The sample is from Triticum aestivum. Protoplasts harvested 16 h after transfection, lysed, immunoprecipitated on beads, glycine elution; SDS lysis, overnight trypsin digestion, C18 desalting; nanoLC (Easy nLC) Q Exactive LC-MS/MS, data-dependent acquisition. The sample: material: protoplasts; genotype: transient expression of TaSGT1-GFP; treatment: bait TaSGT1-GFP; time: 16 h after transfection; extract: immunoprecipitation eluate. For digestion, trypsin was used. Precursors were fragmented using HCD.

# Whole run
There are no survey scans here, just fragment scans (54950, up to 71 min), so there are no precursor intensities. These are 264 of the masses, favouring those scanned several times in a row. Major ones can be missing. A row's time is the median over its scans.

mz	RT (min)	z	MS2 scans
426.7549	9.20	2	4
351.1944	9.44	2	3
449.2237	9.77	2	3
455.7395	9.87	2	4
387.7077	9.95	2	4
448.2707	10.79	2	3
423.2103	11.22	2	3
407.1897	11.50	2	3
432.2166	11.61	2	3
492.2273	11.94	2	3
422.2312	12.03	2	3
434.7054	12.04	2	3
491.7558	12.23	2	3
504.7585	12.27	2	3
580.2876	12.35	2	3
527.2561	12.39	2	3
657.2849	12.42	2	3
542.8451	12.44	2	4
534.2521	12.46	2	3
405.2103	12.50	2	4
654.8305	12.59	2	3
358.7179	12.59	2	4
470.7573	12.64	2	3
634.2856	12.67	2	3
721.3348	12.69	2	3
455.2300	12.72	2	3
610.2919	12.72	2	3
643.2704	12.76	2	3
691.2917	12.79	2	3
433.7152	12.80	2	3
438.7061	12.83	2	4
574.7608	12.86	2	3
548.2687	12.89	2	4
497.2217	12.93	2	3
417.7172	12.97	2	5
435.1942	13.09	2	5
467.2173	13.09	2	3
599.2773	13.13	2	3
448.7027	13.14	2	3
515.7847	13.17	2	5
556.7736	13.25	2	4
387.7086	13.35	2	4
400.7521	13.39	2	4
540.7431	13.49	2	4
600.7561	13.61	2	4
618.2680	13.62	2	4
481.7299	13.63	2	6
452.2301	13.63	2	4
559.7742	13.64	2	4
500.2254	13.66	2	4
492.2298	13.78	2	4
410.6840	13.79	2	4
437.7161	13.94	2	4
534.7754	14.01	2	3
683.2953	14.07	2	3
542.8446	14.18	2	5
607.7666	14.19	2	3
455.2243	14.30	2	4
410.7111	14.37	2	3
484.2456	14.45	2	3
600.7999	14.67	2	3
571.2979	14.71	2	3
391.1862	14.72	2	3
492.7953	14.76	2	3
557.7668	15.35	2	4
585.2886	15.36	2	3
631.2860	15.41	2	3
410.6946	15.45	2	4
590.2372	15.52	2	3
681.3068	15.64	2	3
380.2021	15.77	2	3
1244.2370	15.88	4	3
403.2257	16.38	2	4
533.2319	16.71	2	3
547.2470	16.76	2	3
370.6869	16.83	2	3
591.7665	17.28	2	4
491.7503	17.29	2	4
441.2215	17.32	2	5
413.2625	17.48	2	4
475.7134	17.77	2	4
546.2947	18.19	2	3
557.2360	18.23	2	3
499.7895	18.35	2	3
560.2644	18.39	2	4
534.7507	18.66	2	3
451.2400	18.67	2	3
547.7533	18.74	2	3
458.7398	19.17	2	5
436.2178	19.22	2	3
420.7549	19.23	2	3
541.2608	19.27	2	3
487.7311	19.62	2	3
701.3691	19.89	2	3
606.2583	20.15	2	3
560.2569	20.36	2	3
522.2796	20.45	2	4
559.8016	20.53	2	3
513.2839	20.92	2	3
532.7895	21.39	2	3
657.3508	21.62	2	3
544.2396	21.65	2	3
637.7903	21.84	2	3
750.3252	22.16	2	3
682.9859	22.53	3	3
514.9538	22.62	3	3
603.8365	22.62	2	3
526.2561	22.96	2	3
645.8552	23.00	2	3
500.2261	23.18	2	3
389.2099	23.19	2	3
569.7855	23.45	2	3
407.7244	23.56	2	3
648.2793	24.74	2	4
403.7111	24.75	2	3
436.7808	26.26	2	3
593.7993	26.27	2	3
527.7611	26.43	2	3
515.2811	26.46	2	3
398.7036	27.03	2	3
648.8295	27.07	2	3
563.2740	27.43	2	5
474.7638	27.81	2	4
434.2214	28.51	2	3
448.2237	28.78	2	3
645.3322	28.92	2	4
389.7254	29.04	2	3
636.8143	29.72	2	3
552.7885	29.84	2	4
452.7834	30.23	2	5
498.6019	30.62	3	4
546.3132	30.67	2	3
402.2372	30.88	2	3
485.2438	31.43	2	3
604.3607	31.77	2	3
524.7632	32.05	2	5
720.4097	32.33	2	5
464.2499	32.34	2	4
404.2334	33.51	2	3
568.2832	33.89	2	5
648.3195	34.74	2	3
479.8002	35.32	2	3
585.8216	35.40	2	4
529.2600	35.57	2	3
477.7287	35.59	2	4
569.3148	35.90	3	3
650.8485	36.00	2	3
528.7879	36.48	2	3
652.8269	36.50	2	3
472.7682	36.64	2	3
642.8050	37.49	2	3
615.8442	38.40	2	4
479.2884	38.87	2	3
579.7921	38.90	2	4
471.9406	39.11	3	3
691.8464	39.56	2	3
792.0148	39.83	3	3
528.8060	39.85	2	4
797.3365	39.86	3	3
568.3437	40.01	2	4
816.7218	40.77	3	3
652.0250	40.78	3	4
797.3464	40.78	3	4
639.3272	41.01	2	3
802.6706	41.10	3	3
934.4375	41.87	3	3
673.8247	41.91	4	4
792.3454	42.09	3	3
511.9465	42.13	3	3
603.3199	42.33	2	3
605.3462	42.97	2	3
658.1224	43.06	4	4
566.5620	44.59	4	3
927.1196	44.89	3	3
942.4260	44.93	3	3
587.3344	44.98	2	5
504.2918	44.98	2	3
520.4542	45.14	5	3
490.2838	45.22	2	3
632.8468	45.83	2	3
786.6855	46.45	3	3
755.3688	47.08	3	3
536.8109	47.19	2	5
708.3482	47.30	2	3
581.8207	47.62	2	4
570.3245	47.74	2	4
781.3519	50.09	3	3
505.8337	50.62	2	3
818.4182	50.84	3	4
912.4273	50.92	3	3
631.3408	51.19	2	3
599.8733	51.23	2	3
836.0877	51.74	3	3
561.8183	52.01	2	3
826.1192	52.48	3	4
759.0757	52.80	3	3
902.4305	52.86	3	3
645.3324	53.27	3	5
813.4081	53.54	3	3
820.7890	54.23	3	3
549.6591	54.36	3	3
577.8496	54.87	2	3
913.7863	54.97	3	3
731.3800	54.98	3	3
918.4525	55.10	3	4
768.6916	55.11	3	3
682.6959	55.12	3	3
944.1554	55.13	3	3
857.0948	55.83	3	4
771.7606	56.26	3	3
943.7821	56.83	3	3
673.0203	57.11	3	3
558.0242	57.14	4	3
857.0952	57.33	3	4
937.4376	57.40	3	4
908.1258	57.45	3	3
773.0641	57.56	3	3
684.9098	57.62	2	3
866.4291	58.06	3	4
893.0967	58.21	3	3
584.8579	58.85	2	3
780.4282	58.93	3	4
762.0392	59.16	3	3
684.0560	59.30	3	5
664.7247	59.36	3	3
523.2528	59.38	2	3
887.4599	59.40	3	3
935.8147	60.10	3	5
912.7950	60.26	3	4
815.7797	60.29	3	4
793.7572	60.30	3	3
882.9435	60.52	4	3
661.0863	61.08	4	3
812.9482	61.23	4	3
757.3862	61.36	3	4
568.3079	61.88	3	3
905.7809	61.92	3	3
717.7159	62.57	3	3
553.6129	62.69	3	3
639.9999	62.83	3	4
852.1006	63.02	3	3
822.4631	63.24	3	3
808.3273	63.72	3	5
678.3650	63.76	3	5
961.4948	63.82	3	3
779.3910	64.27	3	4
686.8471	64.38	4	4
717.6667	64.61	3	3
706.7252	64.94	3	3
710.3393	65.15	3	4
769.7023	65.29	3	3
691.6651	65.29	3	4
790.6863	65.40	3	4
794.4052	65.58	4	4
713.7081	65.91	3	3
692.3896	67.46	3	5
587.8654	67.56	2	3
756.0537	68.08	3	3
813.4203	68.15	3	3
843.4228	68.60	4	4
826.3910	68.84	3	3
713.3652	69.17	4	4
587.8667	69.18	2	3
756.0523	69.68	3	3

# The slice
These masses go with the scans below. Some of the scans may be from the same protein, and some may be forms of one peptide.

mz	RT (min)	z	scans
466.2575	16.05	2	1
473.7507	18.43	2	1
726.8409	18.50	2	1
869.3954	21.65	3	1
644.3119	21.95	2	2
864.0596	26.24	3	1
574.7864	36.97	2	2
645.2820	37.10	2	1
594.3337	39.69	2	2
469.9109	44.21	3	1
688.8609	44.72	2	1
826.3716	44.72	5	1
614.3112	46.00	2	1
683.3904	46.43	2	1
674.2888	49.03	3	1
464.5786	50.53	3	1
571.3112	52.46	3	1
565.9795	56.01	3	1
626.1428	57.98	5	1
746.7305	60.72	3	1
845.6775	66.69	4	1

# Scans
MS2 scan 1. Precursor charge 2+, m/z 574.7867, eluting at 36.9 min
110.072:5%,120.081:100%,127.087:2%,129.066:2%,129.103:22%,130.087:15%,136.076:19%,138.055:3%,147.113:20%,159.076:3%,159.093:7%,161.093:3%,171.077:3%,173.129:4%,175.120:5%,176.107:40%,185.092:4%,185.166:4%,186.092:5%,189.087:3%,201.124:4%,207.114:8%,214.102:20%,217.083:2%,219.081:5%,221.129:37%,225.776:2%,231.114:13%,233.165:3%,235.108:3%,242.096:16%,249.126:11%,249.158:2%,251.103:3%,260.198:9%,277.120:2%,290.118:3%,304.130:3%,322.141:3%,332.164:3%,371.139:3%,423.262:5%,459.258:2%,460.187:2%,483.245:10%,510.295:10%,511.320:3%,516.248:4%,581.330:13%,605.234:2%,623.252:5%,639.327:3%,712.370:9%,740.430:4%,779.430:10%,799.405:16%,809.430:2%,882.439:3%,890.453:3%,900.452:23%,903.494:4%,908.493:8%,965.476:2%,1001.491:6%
Peaks accounted for: imm F (120.081); a2+ (221.129); y8+ (900.452); y1-H2O+ (129.103); y1+ (147.113); imm Y (136.076); y7+ (799.405); y1-NH3+ (130.087); y5+ (581.330); b2-H2O+ (231.114); b2+ (249.126); y4+ (510.295); y6+ (712.370); y2+ (260.198); y9+ (1001.491); internal-SM (219.081); y3+ (423.262); y8-H2O+ (882.439); internal-SY (251.103); b3-H2O+ (332.164); internal-ASY-H2O (304.130); internal-TS-H2O (171.077); internal-TS-CO (161.093); internal-ASY (322.141); internal-TS (189.087); internal-SMA (290.118); internal-AS (159.076)
Ranking:
  FTTSMASYIK | 99%

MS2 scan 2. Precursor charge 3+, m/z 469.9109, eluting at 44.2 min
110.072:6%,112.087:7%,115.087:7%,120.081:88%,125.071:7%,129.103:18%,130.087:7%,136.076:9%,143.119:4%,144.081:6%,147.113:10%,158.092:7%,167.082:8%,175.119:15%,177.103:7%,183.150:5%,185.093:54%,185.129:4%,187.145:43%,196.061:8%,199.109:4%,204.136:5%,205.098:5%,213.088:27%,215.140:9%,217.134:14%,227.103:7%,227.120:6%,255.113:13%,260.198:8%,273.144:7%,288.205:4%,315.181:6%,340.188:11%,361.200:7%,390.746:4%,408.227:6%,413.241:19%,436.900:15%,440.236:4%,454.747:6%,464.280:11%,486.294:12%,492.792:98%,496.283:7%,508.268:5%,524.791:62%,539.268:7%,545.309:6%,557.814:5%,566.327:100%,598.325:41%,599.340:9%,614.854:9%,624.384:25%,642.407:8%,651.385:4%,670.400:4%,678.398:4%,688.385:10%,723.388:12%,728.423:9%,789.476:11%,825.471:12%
Peaks accounted for: y10-CH4SO++ (566.327); y9-CH4SO++ (492.792); imm F (120.081); y9++ (524.791); a2+ (185.093); y10++ (598.325); b2+ (213.088); y6-CH4SO+ (624.384); y1+ (175.119); y8-CH4SO++ (464.280); y6+ (688.385); imm R-NH3 (112.087); y1-NH3+ (158.092); y8++ (496.283); internal-GFR (361.200); y3-CH4SO+ (315.181); internal-FGFR (508.268)
Ranking:
  DPFGFRPLVM[+15.9949]GR | 90%

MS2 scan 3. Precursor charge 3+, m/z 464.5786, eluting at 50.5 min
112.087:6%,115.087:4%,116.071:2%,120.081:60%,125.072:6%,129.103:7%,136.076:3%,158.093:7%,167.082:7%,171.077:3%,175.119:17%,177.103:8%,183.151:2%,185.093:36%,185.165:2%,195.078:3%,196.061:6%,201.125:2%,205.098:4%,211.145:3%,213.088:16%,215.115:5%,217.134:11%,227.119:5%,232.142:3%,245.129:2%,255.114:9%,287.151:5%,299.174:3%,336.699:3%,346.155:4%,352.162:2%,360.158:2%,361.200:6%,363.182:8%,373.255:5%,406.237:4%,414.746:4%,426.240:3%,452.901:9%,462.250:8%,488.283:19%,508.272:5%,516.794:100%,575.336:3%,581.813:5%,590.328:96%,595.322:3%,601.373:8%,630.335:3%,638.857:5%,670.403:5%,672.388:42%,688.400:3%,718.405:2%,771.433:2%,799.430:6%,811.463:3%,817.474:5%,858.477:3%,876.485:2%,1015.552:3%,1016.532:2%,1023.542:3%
Compared with scan 2, this peptide measures about 16.00 Da lighter. Shared peaks include that scan's b2+ and y1+. Shifted by that mass, divided by the ion's charge: scan 2's y6+ to 672.388, y8++ to 488.283, y9++ to 516.794, y10++ to 590.328.
Peaks accounted for: y9++ (516.794); y10++ (590.328); imm F (120.081); y6+ (672.388); a2+ (185.093); y8++ (488.283); y1+ (175.119); b2+ (213.088); internal-PF-CO (217.134); y4+ (462.250); y3+ (363.182); internal-FG-CO (177.103); y1-NH3+ (158.093); imm R-NH3 (112.087); internal-GFR (361.200); y2-NH3+ (215.115); y10-NH3++ (581.813); y11++ (638.857); internal-FGFR (508.272); y7-NH3++ (406.237); internal-FG (205.098); y3-NH3+ (346.155); y7++ (414.746); y7-NH3+ (811.463); y2+ (232.142); y9-NH3+ (1015.552); internal-PL (211.145); y6++ (336.699); b2-H2O+ (195.078); y5+ (575.336); y11+++ (426.240); y11-NH3++ (630.335); internal-PL-CO (183.151); b3+ (360.158); b6-NH3++ (352.162); internal-PF (245.129)
Ranking:
  DPFGFRPLVMGR | 99%

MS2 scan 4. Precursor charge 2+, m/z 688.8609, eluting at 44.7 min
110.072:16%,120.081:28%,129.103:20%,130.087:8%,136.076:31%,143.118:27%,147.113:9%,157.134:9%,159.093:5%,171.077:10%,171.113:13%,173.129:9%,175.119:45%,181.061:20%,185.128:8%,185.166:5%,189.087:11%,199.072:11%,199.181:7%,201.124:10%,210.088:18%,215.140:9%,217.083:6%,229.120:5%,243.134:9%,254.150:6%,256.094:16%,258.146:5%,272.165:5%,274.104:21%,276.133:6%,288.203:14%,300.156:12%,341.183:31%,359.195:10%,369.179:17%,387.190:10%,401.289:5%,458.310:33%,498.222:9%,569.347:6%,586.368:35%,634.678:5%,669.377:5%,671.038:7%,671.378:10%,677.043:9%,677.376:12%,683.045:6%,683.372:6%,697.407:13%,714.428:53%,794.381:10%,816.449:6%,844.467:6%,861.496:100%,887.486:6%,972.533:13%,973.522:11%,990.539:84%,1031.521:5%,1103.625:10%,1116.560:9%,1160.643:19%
Peaks accounted for: y7+ (861.496); y8+ (990.539); y6+ (714.428); y1+ (175.119); y5+ (586.368); y4+ (458.310); imm F (120.081); internal-GL-CO (143.118); b3+ (274.104); y10+ (1160.643); b4-H2O+ (369.179); b3-H2O+ (256.094); y2+ (288.203); internal-GL (171.113); y8-H2O+ (972.533); y6-NH3+ (697.407); internal-GLE (300.156); a2+ (189.087); b2-H2O+ (199.072); b4+ (387.190); y9+ (1103.625); a4+ (359.195); b5-H2O+ (498.222); internal-LE (243.134); internal-LE-CO (215.140); y7-NH3+ (844.467); y5-NH3+ (569.347); internal-FQ (276.133); b2+ (217.083); internal-SGL (258.146); y3+ (401.289)
Ranking:
  ESGLEFQQGLIR | 99%

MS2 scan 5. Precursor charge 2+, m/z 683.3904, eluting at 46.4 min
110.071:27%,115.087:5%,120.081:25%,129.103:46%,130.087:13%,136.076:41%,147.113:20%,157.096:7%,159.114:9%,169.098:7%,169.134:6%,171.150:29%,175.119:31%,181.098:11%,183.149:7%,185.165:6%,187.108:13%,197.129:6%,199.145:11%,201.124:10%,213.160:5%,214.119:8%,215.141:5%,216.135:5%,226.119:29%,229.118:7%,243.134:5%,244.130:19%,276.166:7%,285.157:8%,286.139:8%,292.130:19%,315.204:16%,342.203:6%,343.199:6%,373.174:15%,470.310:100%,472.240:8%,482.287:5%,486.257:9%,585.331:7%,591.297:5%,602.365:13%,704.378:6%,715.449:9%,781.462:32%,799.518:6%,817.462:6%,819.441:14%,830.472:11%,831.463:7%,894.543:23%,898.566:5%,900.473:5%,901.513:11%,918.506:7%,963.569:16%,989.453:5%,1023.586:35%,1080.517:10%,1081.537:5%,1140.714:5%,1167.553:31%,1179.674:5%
Peaks accounted for: y4+ (470.310); y9+ (1023.586); y7+ (781.462); y1+ (175.119); b3-H2O+ (226.119); y8+ (894.543); b3+ (244.130); a4+ (315.204); internal-SGVE (373.174); b2+ (187.108); a2+ (159.114); b5+ (472.240); internal-GVE (286.139); b6+ (585.331); b2-H2O+ (169.098); b4+ (343.199); internal-VEI (342.203); a3+ (216.135); y11+ (1179.674)
Ranking:
  VSGVEIVPDPVVR | 99%

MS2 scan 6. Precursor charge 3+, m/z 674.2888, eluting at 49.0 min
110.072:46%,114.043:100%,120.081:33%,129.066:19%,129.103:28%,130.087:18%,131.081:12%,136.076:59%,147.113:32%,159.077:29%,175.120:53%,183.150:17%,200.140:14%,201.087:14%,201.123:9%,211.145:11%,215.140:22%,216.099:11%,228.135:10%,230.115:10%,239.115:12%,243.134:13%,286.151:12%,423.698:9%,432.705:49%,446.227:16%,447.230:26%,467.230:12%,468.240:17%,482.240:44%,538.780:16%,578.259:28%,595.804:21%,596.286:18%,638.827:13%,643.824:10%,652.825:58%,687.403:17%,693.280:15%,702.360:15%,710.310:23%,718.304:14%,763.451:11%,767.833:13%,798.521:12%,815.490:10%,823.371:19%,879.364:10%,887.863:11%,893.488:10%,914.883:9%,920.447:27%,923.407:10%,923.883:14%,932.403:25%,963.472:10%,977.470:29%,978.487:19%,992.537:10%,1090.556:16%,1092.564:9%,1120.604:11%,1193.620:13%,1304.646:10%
Peaks accounted for: -
Ranking: no reliable match

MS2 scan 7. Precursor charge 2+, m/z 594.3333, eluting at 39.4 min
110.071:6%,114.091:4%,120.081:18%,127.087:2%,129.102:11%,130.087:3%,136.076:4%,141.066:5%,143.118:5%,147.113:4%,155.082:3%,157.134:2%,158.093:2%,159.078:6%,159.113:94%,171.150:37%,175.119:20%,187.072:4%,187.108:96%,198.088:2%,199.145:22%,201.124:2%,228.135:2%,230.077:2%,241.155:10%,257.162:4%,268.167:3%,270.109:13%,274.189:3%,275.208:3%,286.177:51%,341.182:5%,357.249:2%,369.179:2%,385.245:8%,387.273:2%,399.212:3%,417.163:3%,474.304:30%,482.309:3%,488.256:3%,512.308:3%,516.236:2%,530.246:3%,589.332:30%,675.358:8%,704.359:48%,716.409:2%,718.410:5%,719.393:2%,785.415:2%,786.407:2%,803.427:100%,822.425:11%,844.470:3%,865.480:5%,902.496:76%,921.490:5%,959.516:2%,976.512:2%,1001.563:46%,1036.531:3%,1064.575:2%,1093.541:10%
Peaks accounted for: y7+ (803.427); b2+ (187.108); a2+ (159.113); y8+ (902.496); b3+ (286.177); y6+ (704.359); y9+ (1001.563); internal-VV-CO (171.150); y5+ (589.332); y4+ (474.304); internal-VV (199.145); y1+ (175.119); b4+ (385.245); y2-NH3+ (257.162); y2+ (274.189); b3-H2O+ (268.167); internal-VDDS (417.163); a4+ (357.249); y1-NH3+ (158.093); y7-H2O+ (785.415); y3+ (387.273); internal-SL (201.124); y7-NH3+ (786.407)
Ranking:
  SVVVVDDSLVR | 70%
  SVVVVDDSIVR | 30%
These differ only by I and L, which have the same mass.

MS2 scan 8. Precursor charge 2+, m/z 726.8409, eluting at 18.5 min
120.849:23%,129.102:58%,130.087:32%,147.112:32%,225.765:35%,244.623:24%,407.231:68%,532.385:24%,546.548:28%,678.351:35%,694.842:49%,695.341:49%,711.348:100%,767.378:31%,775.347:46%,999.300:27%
Peaks accounted for: -
Ranking: unassigned

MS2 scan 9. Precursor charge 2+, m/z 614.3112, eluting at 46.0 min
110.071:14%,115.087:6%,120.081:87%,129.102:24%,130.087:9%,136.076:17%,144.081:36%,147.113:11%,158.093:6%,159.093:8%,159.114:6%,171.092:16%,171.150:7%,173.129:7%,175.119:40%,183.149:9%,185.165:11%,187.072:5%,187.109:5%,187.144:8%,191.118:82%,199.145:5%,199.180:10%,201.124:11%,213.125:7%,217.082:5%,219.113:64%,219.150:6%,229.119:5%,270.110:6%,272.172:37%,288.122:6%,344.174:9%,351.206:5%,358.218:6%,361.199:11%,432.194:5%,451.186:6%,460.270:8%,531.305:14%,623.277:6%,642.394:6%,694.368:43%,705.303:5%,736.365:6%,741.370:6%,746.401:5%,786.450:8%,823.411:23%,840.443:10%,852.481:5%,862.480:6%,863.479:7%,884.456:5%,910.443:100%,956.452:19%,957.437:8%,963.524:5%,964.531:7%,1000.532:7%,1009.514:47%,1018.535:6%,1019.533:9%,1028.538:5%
Peaks accounted for: y7+ (910.443); imm F (120.081); a2+ (191.118); b2+ (219.113); y8+ (1009.514); y5+ (694.368); y1+ (175.119); y6+ (823.411); imm Y (136.076); y4+ (531.305); y2+ (361.199); y2-NH3+ (344.174); imm W (159.093); y3+ (460.270); y1-NH3+ (158.093); internal-VS-CO (159.114); internal-SEYA (451.186); internal-VS (187.109); internal-SE (217.082)
Ranking:
  AFVSEYAVWR | 99%

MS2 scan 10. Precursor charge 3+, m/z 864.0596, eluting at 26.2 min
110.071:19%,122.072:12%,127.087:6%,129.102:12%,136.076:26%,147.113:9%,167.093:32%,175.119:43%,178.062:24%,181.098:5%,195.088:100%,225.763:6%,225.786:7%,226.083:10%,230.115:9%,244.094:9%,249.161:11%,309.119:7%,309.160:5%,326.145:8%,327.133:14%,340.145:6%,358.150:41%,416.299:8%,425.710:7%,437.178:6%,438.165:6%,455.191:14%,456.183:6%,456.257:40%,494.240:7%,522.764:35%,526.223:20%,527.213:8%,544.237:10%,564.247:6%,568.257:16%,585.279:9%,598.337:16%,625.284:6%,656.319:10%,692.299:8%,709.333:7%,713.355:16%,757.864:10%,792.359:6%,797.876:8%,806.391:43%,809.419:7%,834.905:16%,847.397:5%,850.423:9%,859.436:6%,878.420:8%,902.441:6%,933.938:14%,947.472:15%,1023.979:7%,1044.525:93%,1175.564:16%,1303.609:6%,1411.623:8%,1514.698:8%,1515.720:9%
Peaks accounted for: y10+ (1044.525); y1+ (175.119); y15++ (806.391); y4+ (456.257); y10++ (522.764); imm Y (136.076); b5-H2O+ (526.223); imm H (110.071); internal-PPNQM (568.257); y6+ (598.337); y7+ (713.355); y11+ (1175.564); y16++ (834.905); y9+ (947.472); y18-NH3++ (933.938); b3-H2O+ (327.133); b4-H2O+ (455.191); y14++ (757.864); b2-H2O+ (226.083); b5+ (544.237); internal-TQ (230.115); b2+ (244.094); y8+ (850.423); b5-NH3+ (527.213); y14+ (1514.698); y17++ (878.420); y15-NH3++ (797.876); y13++ (709.333); y19++ (1023.979); y8++ (425.710); y12+ (1303.609)
Ranking:
  ENTQAYQSGPPNQMPPHDAAPPSR | 99%

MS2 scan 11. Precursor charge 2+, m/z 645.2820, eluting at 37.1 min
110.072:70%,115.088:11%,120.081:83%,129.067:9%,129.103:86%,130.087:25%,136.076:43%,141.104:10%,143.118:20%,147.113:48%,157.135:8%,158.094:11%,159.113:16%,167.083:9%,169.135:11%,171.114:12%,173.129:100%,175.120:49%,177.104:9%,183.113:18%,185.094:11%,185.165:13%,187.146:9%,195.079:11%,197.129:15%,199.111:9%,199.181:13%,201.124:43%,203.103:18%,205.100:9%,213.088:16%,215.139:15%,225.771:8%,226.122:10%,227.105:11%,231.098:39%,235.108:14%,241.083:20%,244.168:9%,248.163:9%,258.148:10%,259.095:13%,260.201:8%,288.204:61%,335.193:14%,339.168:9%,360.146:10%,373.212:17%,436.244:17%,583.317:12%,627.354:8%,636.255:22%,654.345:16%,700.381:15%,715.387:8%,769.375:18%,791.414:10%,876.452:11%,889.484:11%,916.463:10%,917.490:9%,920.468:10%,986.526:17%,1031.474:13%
Peaks accounted for: y1-H2O+ (129.103); imm F (120.081); y1+ (147.113); a2+ (231.098); y1-NH3+ (130.087); b2-H2O+ (241.083); y7+ (769.375); y4+ (436.244); y6+ (654.345); y3+ (335.193); y9+ (1031.474); b2+ (259.095); y5+ (583.317); y8+ (916.463); y2+ (248.163)
Ranking:
  EEDFDAFTSTK | 99%

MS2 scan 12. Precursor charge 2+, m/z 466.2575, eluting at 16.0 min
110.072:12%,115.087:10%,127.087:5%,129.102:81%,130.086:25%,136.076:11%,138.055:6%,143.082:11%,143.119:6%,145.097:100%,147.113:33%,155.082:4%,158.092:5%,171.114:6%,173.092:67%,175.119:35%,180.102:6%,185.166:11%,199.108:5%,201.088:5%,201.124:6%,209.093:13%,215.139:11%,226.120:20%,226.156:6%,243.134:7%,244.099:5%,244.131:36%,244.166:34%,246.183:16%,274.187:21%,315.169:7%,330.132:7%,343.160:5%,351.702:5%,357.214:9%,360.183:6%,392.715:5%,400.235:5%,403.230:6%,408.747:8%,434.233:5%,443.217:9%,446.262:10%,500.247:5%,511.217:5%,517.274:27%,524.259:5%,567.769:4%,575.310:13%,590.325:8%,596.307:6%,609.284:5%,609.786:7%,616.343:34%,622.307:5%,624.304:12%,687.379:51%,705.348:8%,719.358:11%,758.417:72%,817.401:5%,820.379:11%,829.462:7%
Peaks accounted for: a2+ (145.097); y7+ (758.417); b2+ (173.092); y6+ (687.379); b3+ (244.131); y1+ (175.119); y5+ (616.343); y4+ (517.274); y2+ (274.187); b3-H2O+ (226.120); internal-AA (143.082); internal-AA-CO (115.087); b4+ (315.169); y8+ (829.462); internal-AV (171.114); y3+ (403.230); internal-AV-CO (143.119); y4-NH3+ (500.247); internal-VNE (343.160); y1-NH3+ (158.092); b2-H2O+ (155.082)
Ranking:
  TAAAVNEVR with an M+1 precursor | 99%

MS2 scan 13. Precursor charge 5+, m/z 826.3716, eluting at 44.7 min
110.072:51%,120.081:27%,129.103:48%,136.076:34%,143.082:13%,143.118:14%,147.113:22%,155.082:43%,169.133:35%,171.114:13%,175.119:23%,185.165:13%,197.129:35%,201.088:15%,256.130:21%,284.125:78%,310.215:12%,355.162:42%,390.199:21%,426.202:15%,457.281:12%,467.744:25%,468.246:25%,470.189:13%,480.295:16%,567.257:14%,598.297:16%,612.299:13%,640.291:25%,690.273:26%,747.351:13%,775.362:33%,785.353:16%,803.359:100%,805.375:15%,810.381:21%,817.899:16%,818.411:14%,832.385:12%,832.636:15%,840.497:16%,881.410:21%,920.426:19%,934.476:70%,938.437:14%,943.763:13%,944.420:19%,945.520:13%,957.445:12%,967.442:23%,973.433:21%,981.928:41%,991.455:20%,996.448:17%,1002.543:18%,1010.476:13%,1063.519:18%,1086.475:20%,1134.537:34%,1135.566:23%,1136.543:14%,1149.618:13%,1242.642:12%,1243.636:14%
Peaks accounted for: b8+ (803.359); internal-PGE (284.125); imm H (110.072); internal-PGEA (355.162); y17++ (981.928); imm Y (136.076); a8+ (775.362); b7+ (690.273); y26+++ (967.442); y7+ (810.381); y3+ (390.199); y17-NH3++ (973.433); y8+ (881.410); b11+ (1086.475); y9+ (996.448); y5+ (598.297); b8-H2O+ (785.353); internal-PGEAA (426.202); y10++ (567.257); y25+++ (943.763); internal-PDDAA (470.189); b10+ (957.445)
Ranking:
  YPDDAAGIPGEAAAATDELHTVPEDEPVYHDAPDAHKEN | 90%

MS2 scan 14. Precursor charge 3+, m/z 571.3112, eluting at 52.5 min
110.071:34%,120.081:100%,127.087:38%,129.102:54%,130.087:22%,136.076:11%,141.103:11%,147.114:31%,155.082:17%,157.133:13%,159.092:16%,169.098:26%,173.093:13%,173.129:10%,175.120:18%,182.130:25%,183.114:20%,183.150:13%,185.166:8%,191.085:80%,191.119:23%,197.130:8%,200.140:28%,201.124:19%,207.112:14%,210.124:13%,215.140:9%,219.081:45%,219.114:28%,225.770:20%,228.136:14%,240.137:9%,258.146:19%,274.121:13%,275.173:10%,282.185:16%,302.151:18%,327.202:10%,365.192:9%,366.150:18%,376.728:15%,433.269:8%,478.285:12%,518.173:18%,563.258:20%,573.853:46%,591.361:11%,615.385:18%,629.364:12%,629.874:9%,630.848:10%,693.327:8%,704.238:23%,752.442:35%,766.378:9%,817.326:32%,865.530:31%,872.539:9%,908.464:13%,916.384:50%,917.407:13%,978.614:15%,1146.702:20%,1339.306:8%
Peaks accounted for: imm F (120.081); a2+ (191.085); y1-H2O+ (129.102); y10++ (573.853); b2+ (219.081); y6+ (752.442); imm H (110.071); y7+ (865.530); y1+ (147.114); internal-NL-CO (200.140); internal-AF (219.114); internal-PA (169.098); internal-AF-CO (191.119); y1-NH3+ (130.087); y10+ (1146.702); y2-NH3+ (258.146); y5+ (615.385); b3-CH4SO+ (302.151); b3+ (366.150); b2-CH4SO+ (155.082); internal-PAI (282.185); y8+ (978.614); y6++ (376.728); internal-NL (228.136); internal-PA-CO (141.103); y2+ (275.173); internal-LHN (365.192); y7++ (433.269)
Ranking:
  M[+15.9949]AFAEPAILHNLLQK | 99%

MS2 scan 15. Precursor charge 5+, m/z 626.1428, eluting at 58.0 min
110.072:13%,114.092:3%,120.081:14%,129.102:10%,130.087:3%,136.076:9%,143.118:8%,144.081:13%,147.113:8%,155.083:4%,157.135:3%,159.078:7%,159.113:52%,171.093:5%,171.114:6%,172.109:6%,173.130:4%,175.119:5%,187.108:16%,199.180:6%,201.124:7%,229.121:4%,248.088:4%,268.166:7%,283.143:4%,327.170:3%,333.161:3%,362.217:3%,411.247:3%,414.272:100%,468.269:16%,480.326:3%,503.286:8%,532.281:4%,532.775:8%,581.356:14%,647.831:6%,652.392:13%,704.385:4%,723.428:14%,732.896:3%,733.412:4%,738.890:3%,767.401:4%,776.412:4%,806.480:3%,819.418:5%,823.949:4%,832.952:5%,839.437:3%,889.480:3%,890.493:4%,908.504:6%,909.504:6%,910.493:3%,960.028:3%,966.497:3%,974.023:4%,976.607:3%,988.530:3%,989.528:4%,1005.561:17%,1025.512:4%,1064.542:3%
Peaks accounted for: a2+ (159.113); y10+ (1005.561); b2+ (187.108); y4+ (468.269); y7+ (723.428); imm F (120.081); y5+ (581.356); y6+ (652.392); imm H (110.072); y10++ (503.286); internal-GL-CO (143.118); internal-VT (201.124); internal-TG (159.078); internal-LPG (268.166); y9+ M+1 (909.504); y9+ (908.504); internal-GL (171.114); y1+ (175.119); internal-PGQ (283.143); internal-VT-CO (173.130); y21+++ (733.412); internal-PG (155.083); y3+ (411.247); y18-H2O++ (889.480); y10-NH3+ (988.530); y7++ (362.217); b4-H2O+ (327.170)
Ranking:
  SVTGLGLVSDVFRDPAHLGSLPGQAAIGHVR | 90%

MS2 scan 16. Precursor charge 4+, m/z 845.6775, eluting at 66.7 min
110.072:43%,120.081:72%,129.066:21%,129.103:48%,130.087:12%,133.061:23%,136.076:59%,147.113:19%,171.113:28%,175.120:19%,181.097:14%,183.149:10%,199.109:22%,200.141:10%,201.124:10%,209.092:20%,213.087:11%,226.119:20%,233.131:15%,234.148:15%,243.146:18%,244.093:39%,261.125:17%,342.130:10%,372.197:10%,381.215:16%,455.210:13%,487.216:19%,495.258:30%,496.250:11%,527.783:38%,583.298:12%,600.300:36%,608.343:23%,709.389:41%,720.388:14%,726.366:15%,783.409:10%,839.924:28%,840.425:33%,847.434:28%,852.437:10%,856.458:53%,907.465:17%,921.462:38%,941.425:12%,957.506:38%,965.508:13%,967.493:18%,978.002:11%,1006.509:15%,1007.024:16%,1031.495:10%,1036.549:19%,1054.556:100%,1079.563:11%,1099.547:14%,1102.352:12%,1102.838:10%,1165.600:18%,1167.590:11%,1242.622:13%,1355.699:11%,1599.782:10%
Peaks accounted for: y9+ (1054.556); imm F (120.081); imm Y (136.076); y7+ (856.458); y1-H2O+ (129.103); imm H (110.072); y6+ (709.389); internal-DQ (244.093); y9++ (527.783); y8+ (957.506); b15++ (921.462); b5+ (600.300); b14++ M+1 (840.425); y4+ (495.258); b14++ (839.924); internal-LG (171.113); y5+ (608.343); internal-PT (199.109); internal-GA (129.066); b2-NH3+ (226.119); y9-H2O+ (1036.549); b4+ (487.216); y1+ (147.113); b2+ (243.146); y10-NH3+ (1165.600); y3+ (381.215); y2+ (234.148); b12++ (726.366); b17++ (1006.509); internal-PT-H2O (181.097); b19++ (1099.547); b8+ (941.425); y1-NH3+ (130.087); y10-NH3++ (583.298); b10+ (1167.590); b16++ (978.002); internal-PD (213.087); internal-PDE (342.130)
Ranking:
  NKEDLPDELIFHINYLGADQPTFTLNFSK | 99%

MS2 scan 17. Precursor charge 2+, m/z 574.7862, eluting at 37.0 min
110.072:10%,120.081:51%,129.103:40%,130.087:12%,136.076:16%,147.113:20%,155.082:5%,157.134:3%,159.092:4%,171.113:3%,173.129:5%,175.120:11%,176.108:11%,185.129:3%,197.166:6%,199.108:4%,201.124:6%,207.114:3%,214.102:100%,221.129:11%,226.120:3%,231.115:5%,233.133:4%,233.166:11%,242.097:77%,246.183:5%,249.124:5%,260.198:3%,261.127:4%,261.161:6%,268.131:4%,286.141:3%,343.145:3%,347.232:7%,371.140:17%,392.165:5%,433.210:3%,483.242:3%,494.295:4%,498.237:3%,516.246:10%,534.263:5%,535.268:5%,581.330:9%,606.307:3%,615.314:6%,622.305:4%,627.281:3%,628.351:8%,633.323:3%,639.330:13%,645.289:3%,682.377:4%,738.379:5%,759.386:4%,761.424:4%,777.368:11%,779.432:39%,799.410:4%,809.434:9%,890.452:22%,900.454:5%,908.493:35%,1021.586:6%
Same precursor as scan 1 and at about the same time. Shared peaks include that scan's b2+, y1+, y2+, y5+, y7+ and y8+.
Peaks accounted for: imm F (120.081); y1-H2O+ (129.103); y1+ (147.113); imm Y (136.076); y1-NH3+ (130.087); a2+ (221.129); y5+ (581.330); y8+ (900.454); b2-H2O+ (231.115); b2+ (249.124); y7+ (799.410); y2+ (260.198)
Ranking:
  FTTSMASYIK | 98%

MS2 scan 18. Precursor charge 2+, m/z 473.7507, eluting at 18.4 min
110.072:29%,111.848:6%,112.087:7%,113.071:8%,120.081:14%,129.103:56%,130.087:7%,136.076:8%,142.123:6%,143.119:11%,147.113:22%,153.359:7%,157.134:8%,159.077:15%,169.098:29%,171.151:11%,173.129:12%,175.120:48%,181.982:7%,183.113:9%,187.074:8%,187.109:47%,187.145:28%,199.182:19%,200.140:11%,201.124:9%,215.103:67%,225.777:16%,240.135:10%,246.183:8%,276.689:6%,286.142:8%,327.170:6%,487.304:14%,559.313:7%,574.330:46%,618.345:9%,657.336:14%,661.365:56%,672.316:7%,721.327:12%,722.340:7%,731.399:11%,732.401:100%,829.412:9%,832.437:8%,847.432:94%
Peaks accounted for: y7+ (732.401); y8+ (847.432); b2+ (215.103); y6+ (661.365); y1+ (175.120); a2+ (187.109); y5+ (574.330); internal-AS (159.077); y4+ (487.304); y8-H2O+ (829.412); b3+ (286.142); internal-DA (187.074); imm R-NH3 (112.087)
Ranking:
  VDASSQLAR | 95%

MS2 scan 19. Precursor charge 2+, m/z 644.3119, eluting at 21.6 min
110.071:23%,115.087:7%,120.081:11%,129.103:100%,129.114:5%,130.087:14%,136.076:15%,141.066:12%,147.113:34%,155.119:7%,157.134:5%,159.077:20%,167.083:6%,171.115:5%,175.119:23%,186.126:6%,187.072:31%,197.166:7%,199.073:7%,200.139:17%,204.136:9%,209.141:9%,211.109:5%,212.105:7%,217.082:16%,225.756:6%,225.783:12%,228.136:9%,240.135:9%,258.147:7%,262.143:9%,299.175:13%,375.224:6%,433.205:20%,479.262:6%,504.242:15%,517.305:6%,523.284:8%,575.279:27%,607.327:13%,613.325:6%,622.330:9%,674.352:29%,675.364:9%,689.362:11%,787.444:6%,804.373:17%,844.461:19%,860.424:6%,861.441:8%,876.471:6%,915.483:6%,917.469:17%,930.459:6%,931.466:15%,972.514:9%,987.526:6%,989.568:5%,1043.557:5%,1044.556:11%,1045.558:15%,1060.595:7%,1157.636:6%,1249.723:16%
Peaks accounted for: y1-H2O+ (129.103); y1+ (147.113); b2+ (187.072); y8+ (674.352); y7+ (575.279); y5+ (433.205); a2+ (159.077); y10+ (844.461); y6+ (504.242); y1-NH3+ (130.087); internal-GAGI (299.175); y12+ (972.514); y2+ (204.136); y2-H2O+ (186.126); y9+ (787.444); y11+ (915.483)
Ranking:
  GEEGAGIVAAGGDGK | 99%

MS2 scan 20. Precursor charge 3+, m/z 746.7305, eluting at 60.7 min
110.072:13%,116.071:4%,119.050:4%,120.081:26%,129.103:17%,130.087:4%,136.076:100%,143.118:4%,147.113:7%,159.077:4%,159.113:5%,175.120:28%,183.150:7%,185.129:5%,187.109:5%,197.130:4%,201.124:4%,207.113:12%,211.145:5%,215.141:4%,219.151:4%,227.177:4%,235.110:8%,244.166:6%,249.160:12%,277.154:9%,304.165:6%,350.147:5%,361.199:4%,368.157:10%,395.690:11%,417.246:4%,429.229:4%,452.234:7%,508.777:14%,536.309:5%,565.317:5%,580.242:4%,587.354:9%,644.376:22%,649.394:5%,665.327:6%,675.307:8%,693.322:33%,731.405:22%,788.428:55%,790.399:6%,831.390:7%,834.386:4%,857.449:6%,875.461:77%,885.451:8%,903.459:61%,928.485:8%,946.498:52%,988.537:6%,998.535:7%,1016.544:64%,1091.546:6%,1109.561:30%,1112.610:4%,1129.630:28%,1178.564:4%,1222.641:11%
Peaks accounted for: imm Y (136.076); y9+ (875.461); b9+ (1016.544); b8+ (903.459); y8+ (788.428); y10+ (946.498); b6+ (693.322); y11+ (1109.561); y1+ (175.120); b10+ (1129.630); y6+ (644.376); y7+ (731.405); b9++ (508.777); imm H (110.072); internal-YA-CO (207.113); internal-LY-CO (249.160); b7++ (395.690); y12+ (1222.641); b3+ (368.157); internal-LY (277.154); y5+ (587.354); b6-H2O+ (675.307); y10-H2O+ (928.485); internal-YA (235.110); b8-H2O+ (885.451); b8++ (452.234); internal-LP-CO (183.150); b9-H2O+ (998.535); y11-H2O+ (1091.546); y9-H2O+ (857.449); y2+ (304.165); a6+ (665.327); b10++ (565.317); internal-PDLPL (536.309); b3-H2O+ (350.147); internal-PDLPLI (649.394); internal-LP (211.145); internal-AS (159.077); b5+ (580.242); y3+ (417.246); internal-LI (227.177); y9-H2O++ (429.229)
Ranking:
  ETHPDLPLILYASGSGGLLER | 99%

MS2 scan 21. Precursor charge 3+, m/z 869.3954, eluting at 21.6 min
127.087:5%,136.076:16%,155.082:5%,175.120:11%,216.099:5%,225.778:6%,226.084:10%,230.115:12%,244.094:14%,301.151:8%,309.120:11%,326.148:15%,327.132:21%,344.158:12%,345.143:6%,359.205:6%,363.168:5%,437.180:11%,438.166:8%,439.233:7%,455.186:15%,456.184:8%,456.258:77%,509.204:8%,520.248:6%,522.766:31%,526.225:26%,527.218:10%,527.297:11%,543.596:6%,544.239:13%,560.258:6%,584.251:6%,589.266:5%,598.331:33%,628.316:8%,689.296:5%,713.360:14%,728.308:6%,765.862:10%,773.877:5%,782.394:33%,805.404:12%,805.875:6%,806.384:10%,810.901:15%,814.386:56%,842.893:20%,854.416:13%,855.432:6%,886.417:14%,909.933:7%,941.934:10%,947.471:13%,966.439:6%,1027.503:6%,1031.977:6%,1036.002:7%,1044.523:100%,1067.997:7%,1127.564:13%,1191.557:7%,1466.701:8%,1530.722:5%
Relative to scan 10, the neutral mass is about 16.01 Da heavier. Shared peaks include scan 10's b5+, y1+, y4+, y6+, y7+, y9+, y10+ and y10++. Shifted by that mass, divided by the ion's charge: scan 10's y11+ to 1191.557, y14+ to 1530.722, y14++ to 765.862, y15++ to 814.386, y16++ to 842.893.
Peaks accounted for: y10+ (1044.523); y4+ (456.258); y15++ (814.386); y6+ (598.331); y15-CH4SO++ (782.394); y10++ (522.766); b5-H2O+ (526.225); b3-H2O+ (327.132); y16++ (842.893); imm Y (136.076); b4-H2O+ (455.186); y16-CH4SO++ (810.901); internal-NTQ-H2O (326.148); y7+ (713.360); b2+ (244.094); y17++ (886.417); b5+ (544.239); y9+ (947.471); y11-CH4SO+ (1127.564); y17-CH4SO++ (854.416); internal-TQ (230.115); internal-NTQ (344.158); y1+ (175.120); y5+ (527.297); y18-NH3++ (941.934); b5-NH3+ (527.218); y14++ (765.862); b2-H2O+ (226.084); internal-TQA (301.151); y4-NH3+ (439.233); y11+ (1191.557); internal-PPNQM[+15.9949] (584.251); y19++ (1031.977); y15-NH3++ (805.875); b3+ (345.143); y3+ (359.205); y10-NH3+ (1027.503); b6-H2O+ (689.296); y14+ (1530.722); a2+ (216.099); internal-GP-CO (127.087); internal-GP (155.082); internal-QAY (363.168)
Ranking:
  ENTQAYQSGPPNQM[+15.9949]PPHDAAPPSR | 99%

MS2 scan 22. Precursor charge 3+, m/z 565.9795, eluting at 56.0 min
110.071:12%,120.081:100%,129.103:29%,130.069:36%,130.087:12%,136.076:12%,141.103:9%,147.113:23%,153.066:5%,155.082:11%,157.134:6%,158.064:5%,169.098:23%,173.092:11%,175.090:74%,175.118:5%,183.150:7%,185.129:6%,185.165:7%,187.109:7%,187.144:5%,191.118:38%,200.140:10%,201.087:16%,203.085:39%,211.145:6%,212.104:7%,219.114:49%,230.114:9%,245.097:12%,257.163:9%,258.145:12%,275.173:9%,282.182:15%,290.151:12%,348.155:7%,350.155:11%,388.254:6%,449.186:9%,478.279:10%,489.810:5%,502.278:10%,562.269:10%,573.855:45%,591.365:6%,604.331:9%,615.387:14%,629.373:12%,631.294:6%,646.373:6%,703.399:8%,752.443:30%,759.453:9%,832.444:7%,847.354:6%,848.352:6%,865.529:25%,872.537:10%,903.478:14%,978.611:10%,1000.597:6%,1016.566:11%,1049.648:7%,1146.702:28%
Relative to scan 14, this peptide measures about 16.00 Da lighter. Shared peaks include scan 14's y1+, y2+, y5+, y6+, y7+, y8+, y10+ and y10++. Moved by the same mass: scan 14's b2+ to 203.085, b3+ to 350.155.
Peaks accounted for: imm F (120.081); a2+ (175.090); internal-AF (219.114); y10++ (573.855); b2+ (203.085); internal-AF-CO (191.118); y6+ (752.443); y1-H2O+ (129.103); y10+ (1146.702); y7+ (865.529); internal-PA (169.098); y1+ (147.113); internal-AE (201.087); internal-PAI (282.182); y5+ (615.387); internal-AFA (290.151); y1-NH3+ (130.087); y11-H2O++ (629.373); imm H (110.071); y2-NH3+ (258.145); b3+ (350.155); internal-AE-CO (173.092); y8+ (978.611); internal-ILHN (478.279); internal-PA-CO (141.103); y2-H2O+ (257.163); y2+ (275.173); y9+ (1049.648); internal-FAE (348.155); y3+ (388.254); internal-PAILHN (646.373); internal-AI-CO (157.134); internal-AI (185.129); y8++ (489.810)
Ranking:
  MAFAEPAILHNLLQK | 99%

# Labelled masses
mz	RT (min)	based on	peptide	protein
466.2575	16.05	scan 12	TAAAVNEVR with an M+1 precursor	Uroporphyrinogen decarboxylase (A0A9R1GVM5)
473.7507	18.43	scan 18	VDASSQLAR	non-reducing end alpha-L-arabinofuranosidase (A0A9R1DYA6)
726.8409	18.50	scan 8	no label	-
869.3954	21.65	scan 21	ENTQAYQSGPPNQM[+15.9949]PPHDAAPPSR	MORF/ORRM1/DAG-like MORF domain-containing protein (A0A3B6LPV6)
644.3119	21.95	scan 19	GEEGAGIVAAGGDGK	a variant or close relative of Amidophosphoribosyltransferase (A0A3B6EM33)
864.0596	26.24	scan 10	ENTQAYQSGPPNQMPPHDAAPPSR	MORF/ORRM1/DAG-like MORF domain-containing protein (A0A3B6LPV6)
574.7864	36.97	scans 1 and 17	FTTSMASYIK	Uroporphyrinogen decarboxylase (A0A9R1GVM5)
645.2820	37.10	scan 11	EEDFDAFTSTK	UspA domain-containing protein (A0A3B6H0D7)
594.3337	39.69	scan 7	SVVVVDDSLVR (I or L uncertain)	Amidophosphoribosyltransferase (A0A3B6EM33)
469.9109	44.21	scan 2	DPFGFRPLVM[+15.9949]GR	Amidophosphoribosyltransferase (A0A3B6EM33)
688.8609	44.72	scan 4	ESGLEFQQGLIR	a variant or close relative of Amidophosphoribosyltransferase (A0A3B6EM33)
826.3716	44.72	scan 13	YPDDAAGIPGEAAAATDELHTVPEDEPVYHDAPDAHKEN	UspA domain-containing protein (A0A3B6H0D7)
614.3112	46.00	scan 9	AFVSEYAVWR	non-reducing end alpha-L-arabinofuranosidase (A0A9R1DYA6)
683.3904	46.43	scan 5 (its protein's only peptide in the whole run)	VSGVEIVPDPVVR	MD-2-related lipid-recognition domain-containing protein (A0A9R1I0U4) (rests on one peptide)
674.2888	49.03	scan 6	no label	-
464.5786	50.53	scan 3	DPFGFRPLVMGR	Amidophosphoribosyltransferase (A0A3B6EM33)
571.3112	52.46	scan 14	M[+15.9949]AFAEPAILHNLLQK	Uroporphyrinogen decarboxylase (A0A9R1GVM5)
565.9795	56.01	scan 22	MAFAEPAILHNLLQK	Uroporphyrinogen decarboxylase (A0A9R1GVM5)
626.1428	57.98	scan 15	SVTGLGLVSDVFRDPAHLGSLPGQAAIGHVR	Amidophosphoribosyltransferase (A0A3B6EM33)
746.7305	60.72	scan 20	ETHPDLPLILYASGSGGLLER	Uroporphyrinogen decarboxylase (A0A9R1GVM5)
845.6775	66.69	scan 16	NKEDLPDELIFHINYLGADQPTFTLNFSK	-

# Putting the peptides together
- Scans 1, 12, 14, 17, 20 and 22: 4 peptides of Uroporphyrinogen decarboxylase (CFC21_061719, A0A9R1GVM5). These scans cover residues 151-159, 216-240 and 282-302 of its 393 residues.
- Scans 2, 3, 4, 7, 15 and 19: 5 peptides of Amidophosphoribosyltransferase (LOC123062759, A0A3B6EM33) or of its close relatives.
- Scans 9 and 18: 2 peptides of non-reducing end alpha-L-arabinofuranosidase (CFC21_015742, A0A9R1DYA6). These scans cover residues 88-96 and 500-509 of its 705 residues.
- Scans 11 and 13: 2 peptides of UspA domain-containing protein (LOC123079390, A0A3B6H0D7). These scans cover residues 139-149 and 228-266 of its 266 residues.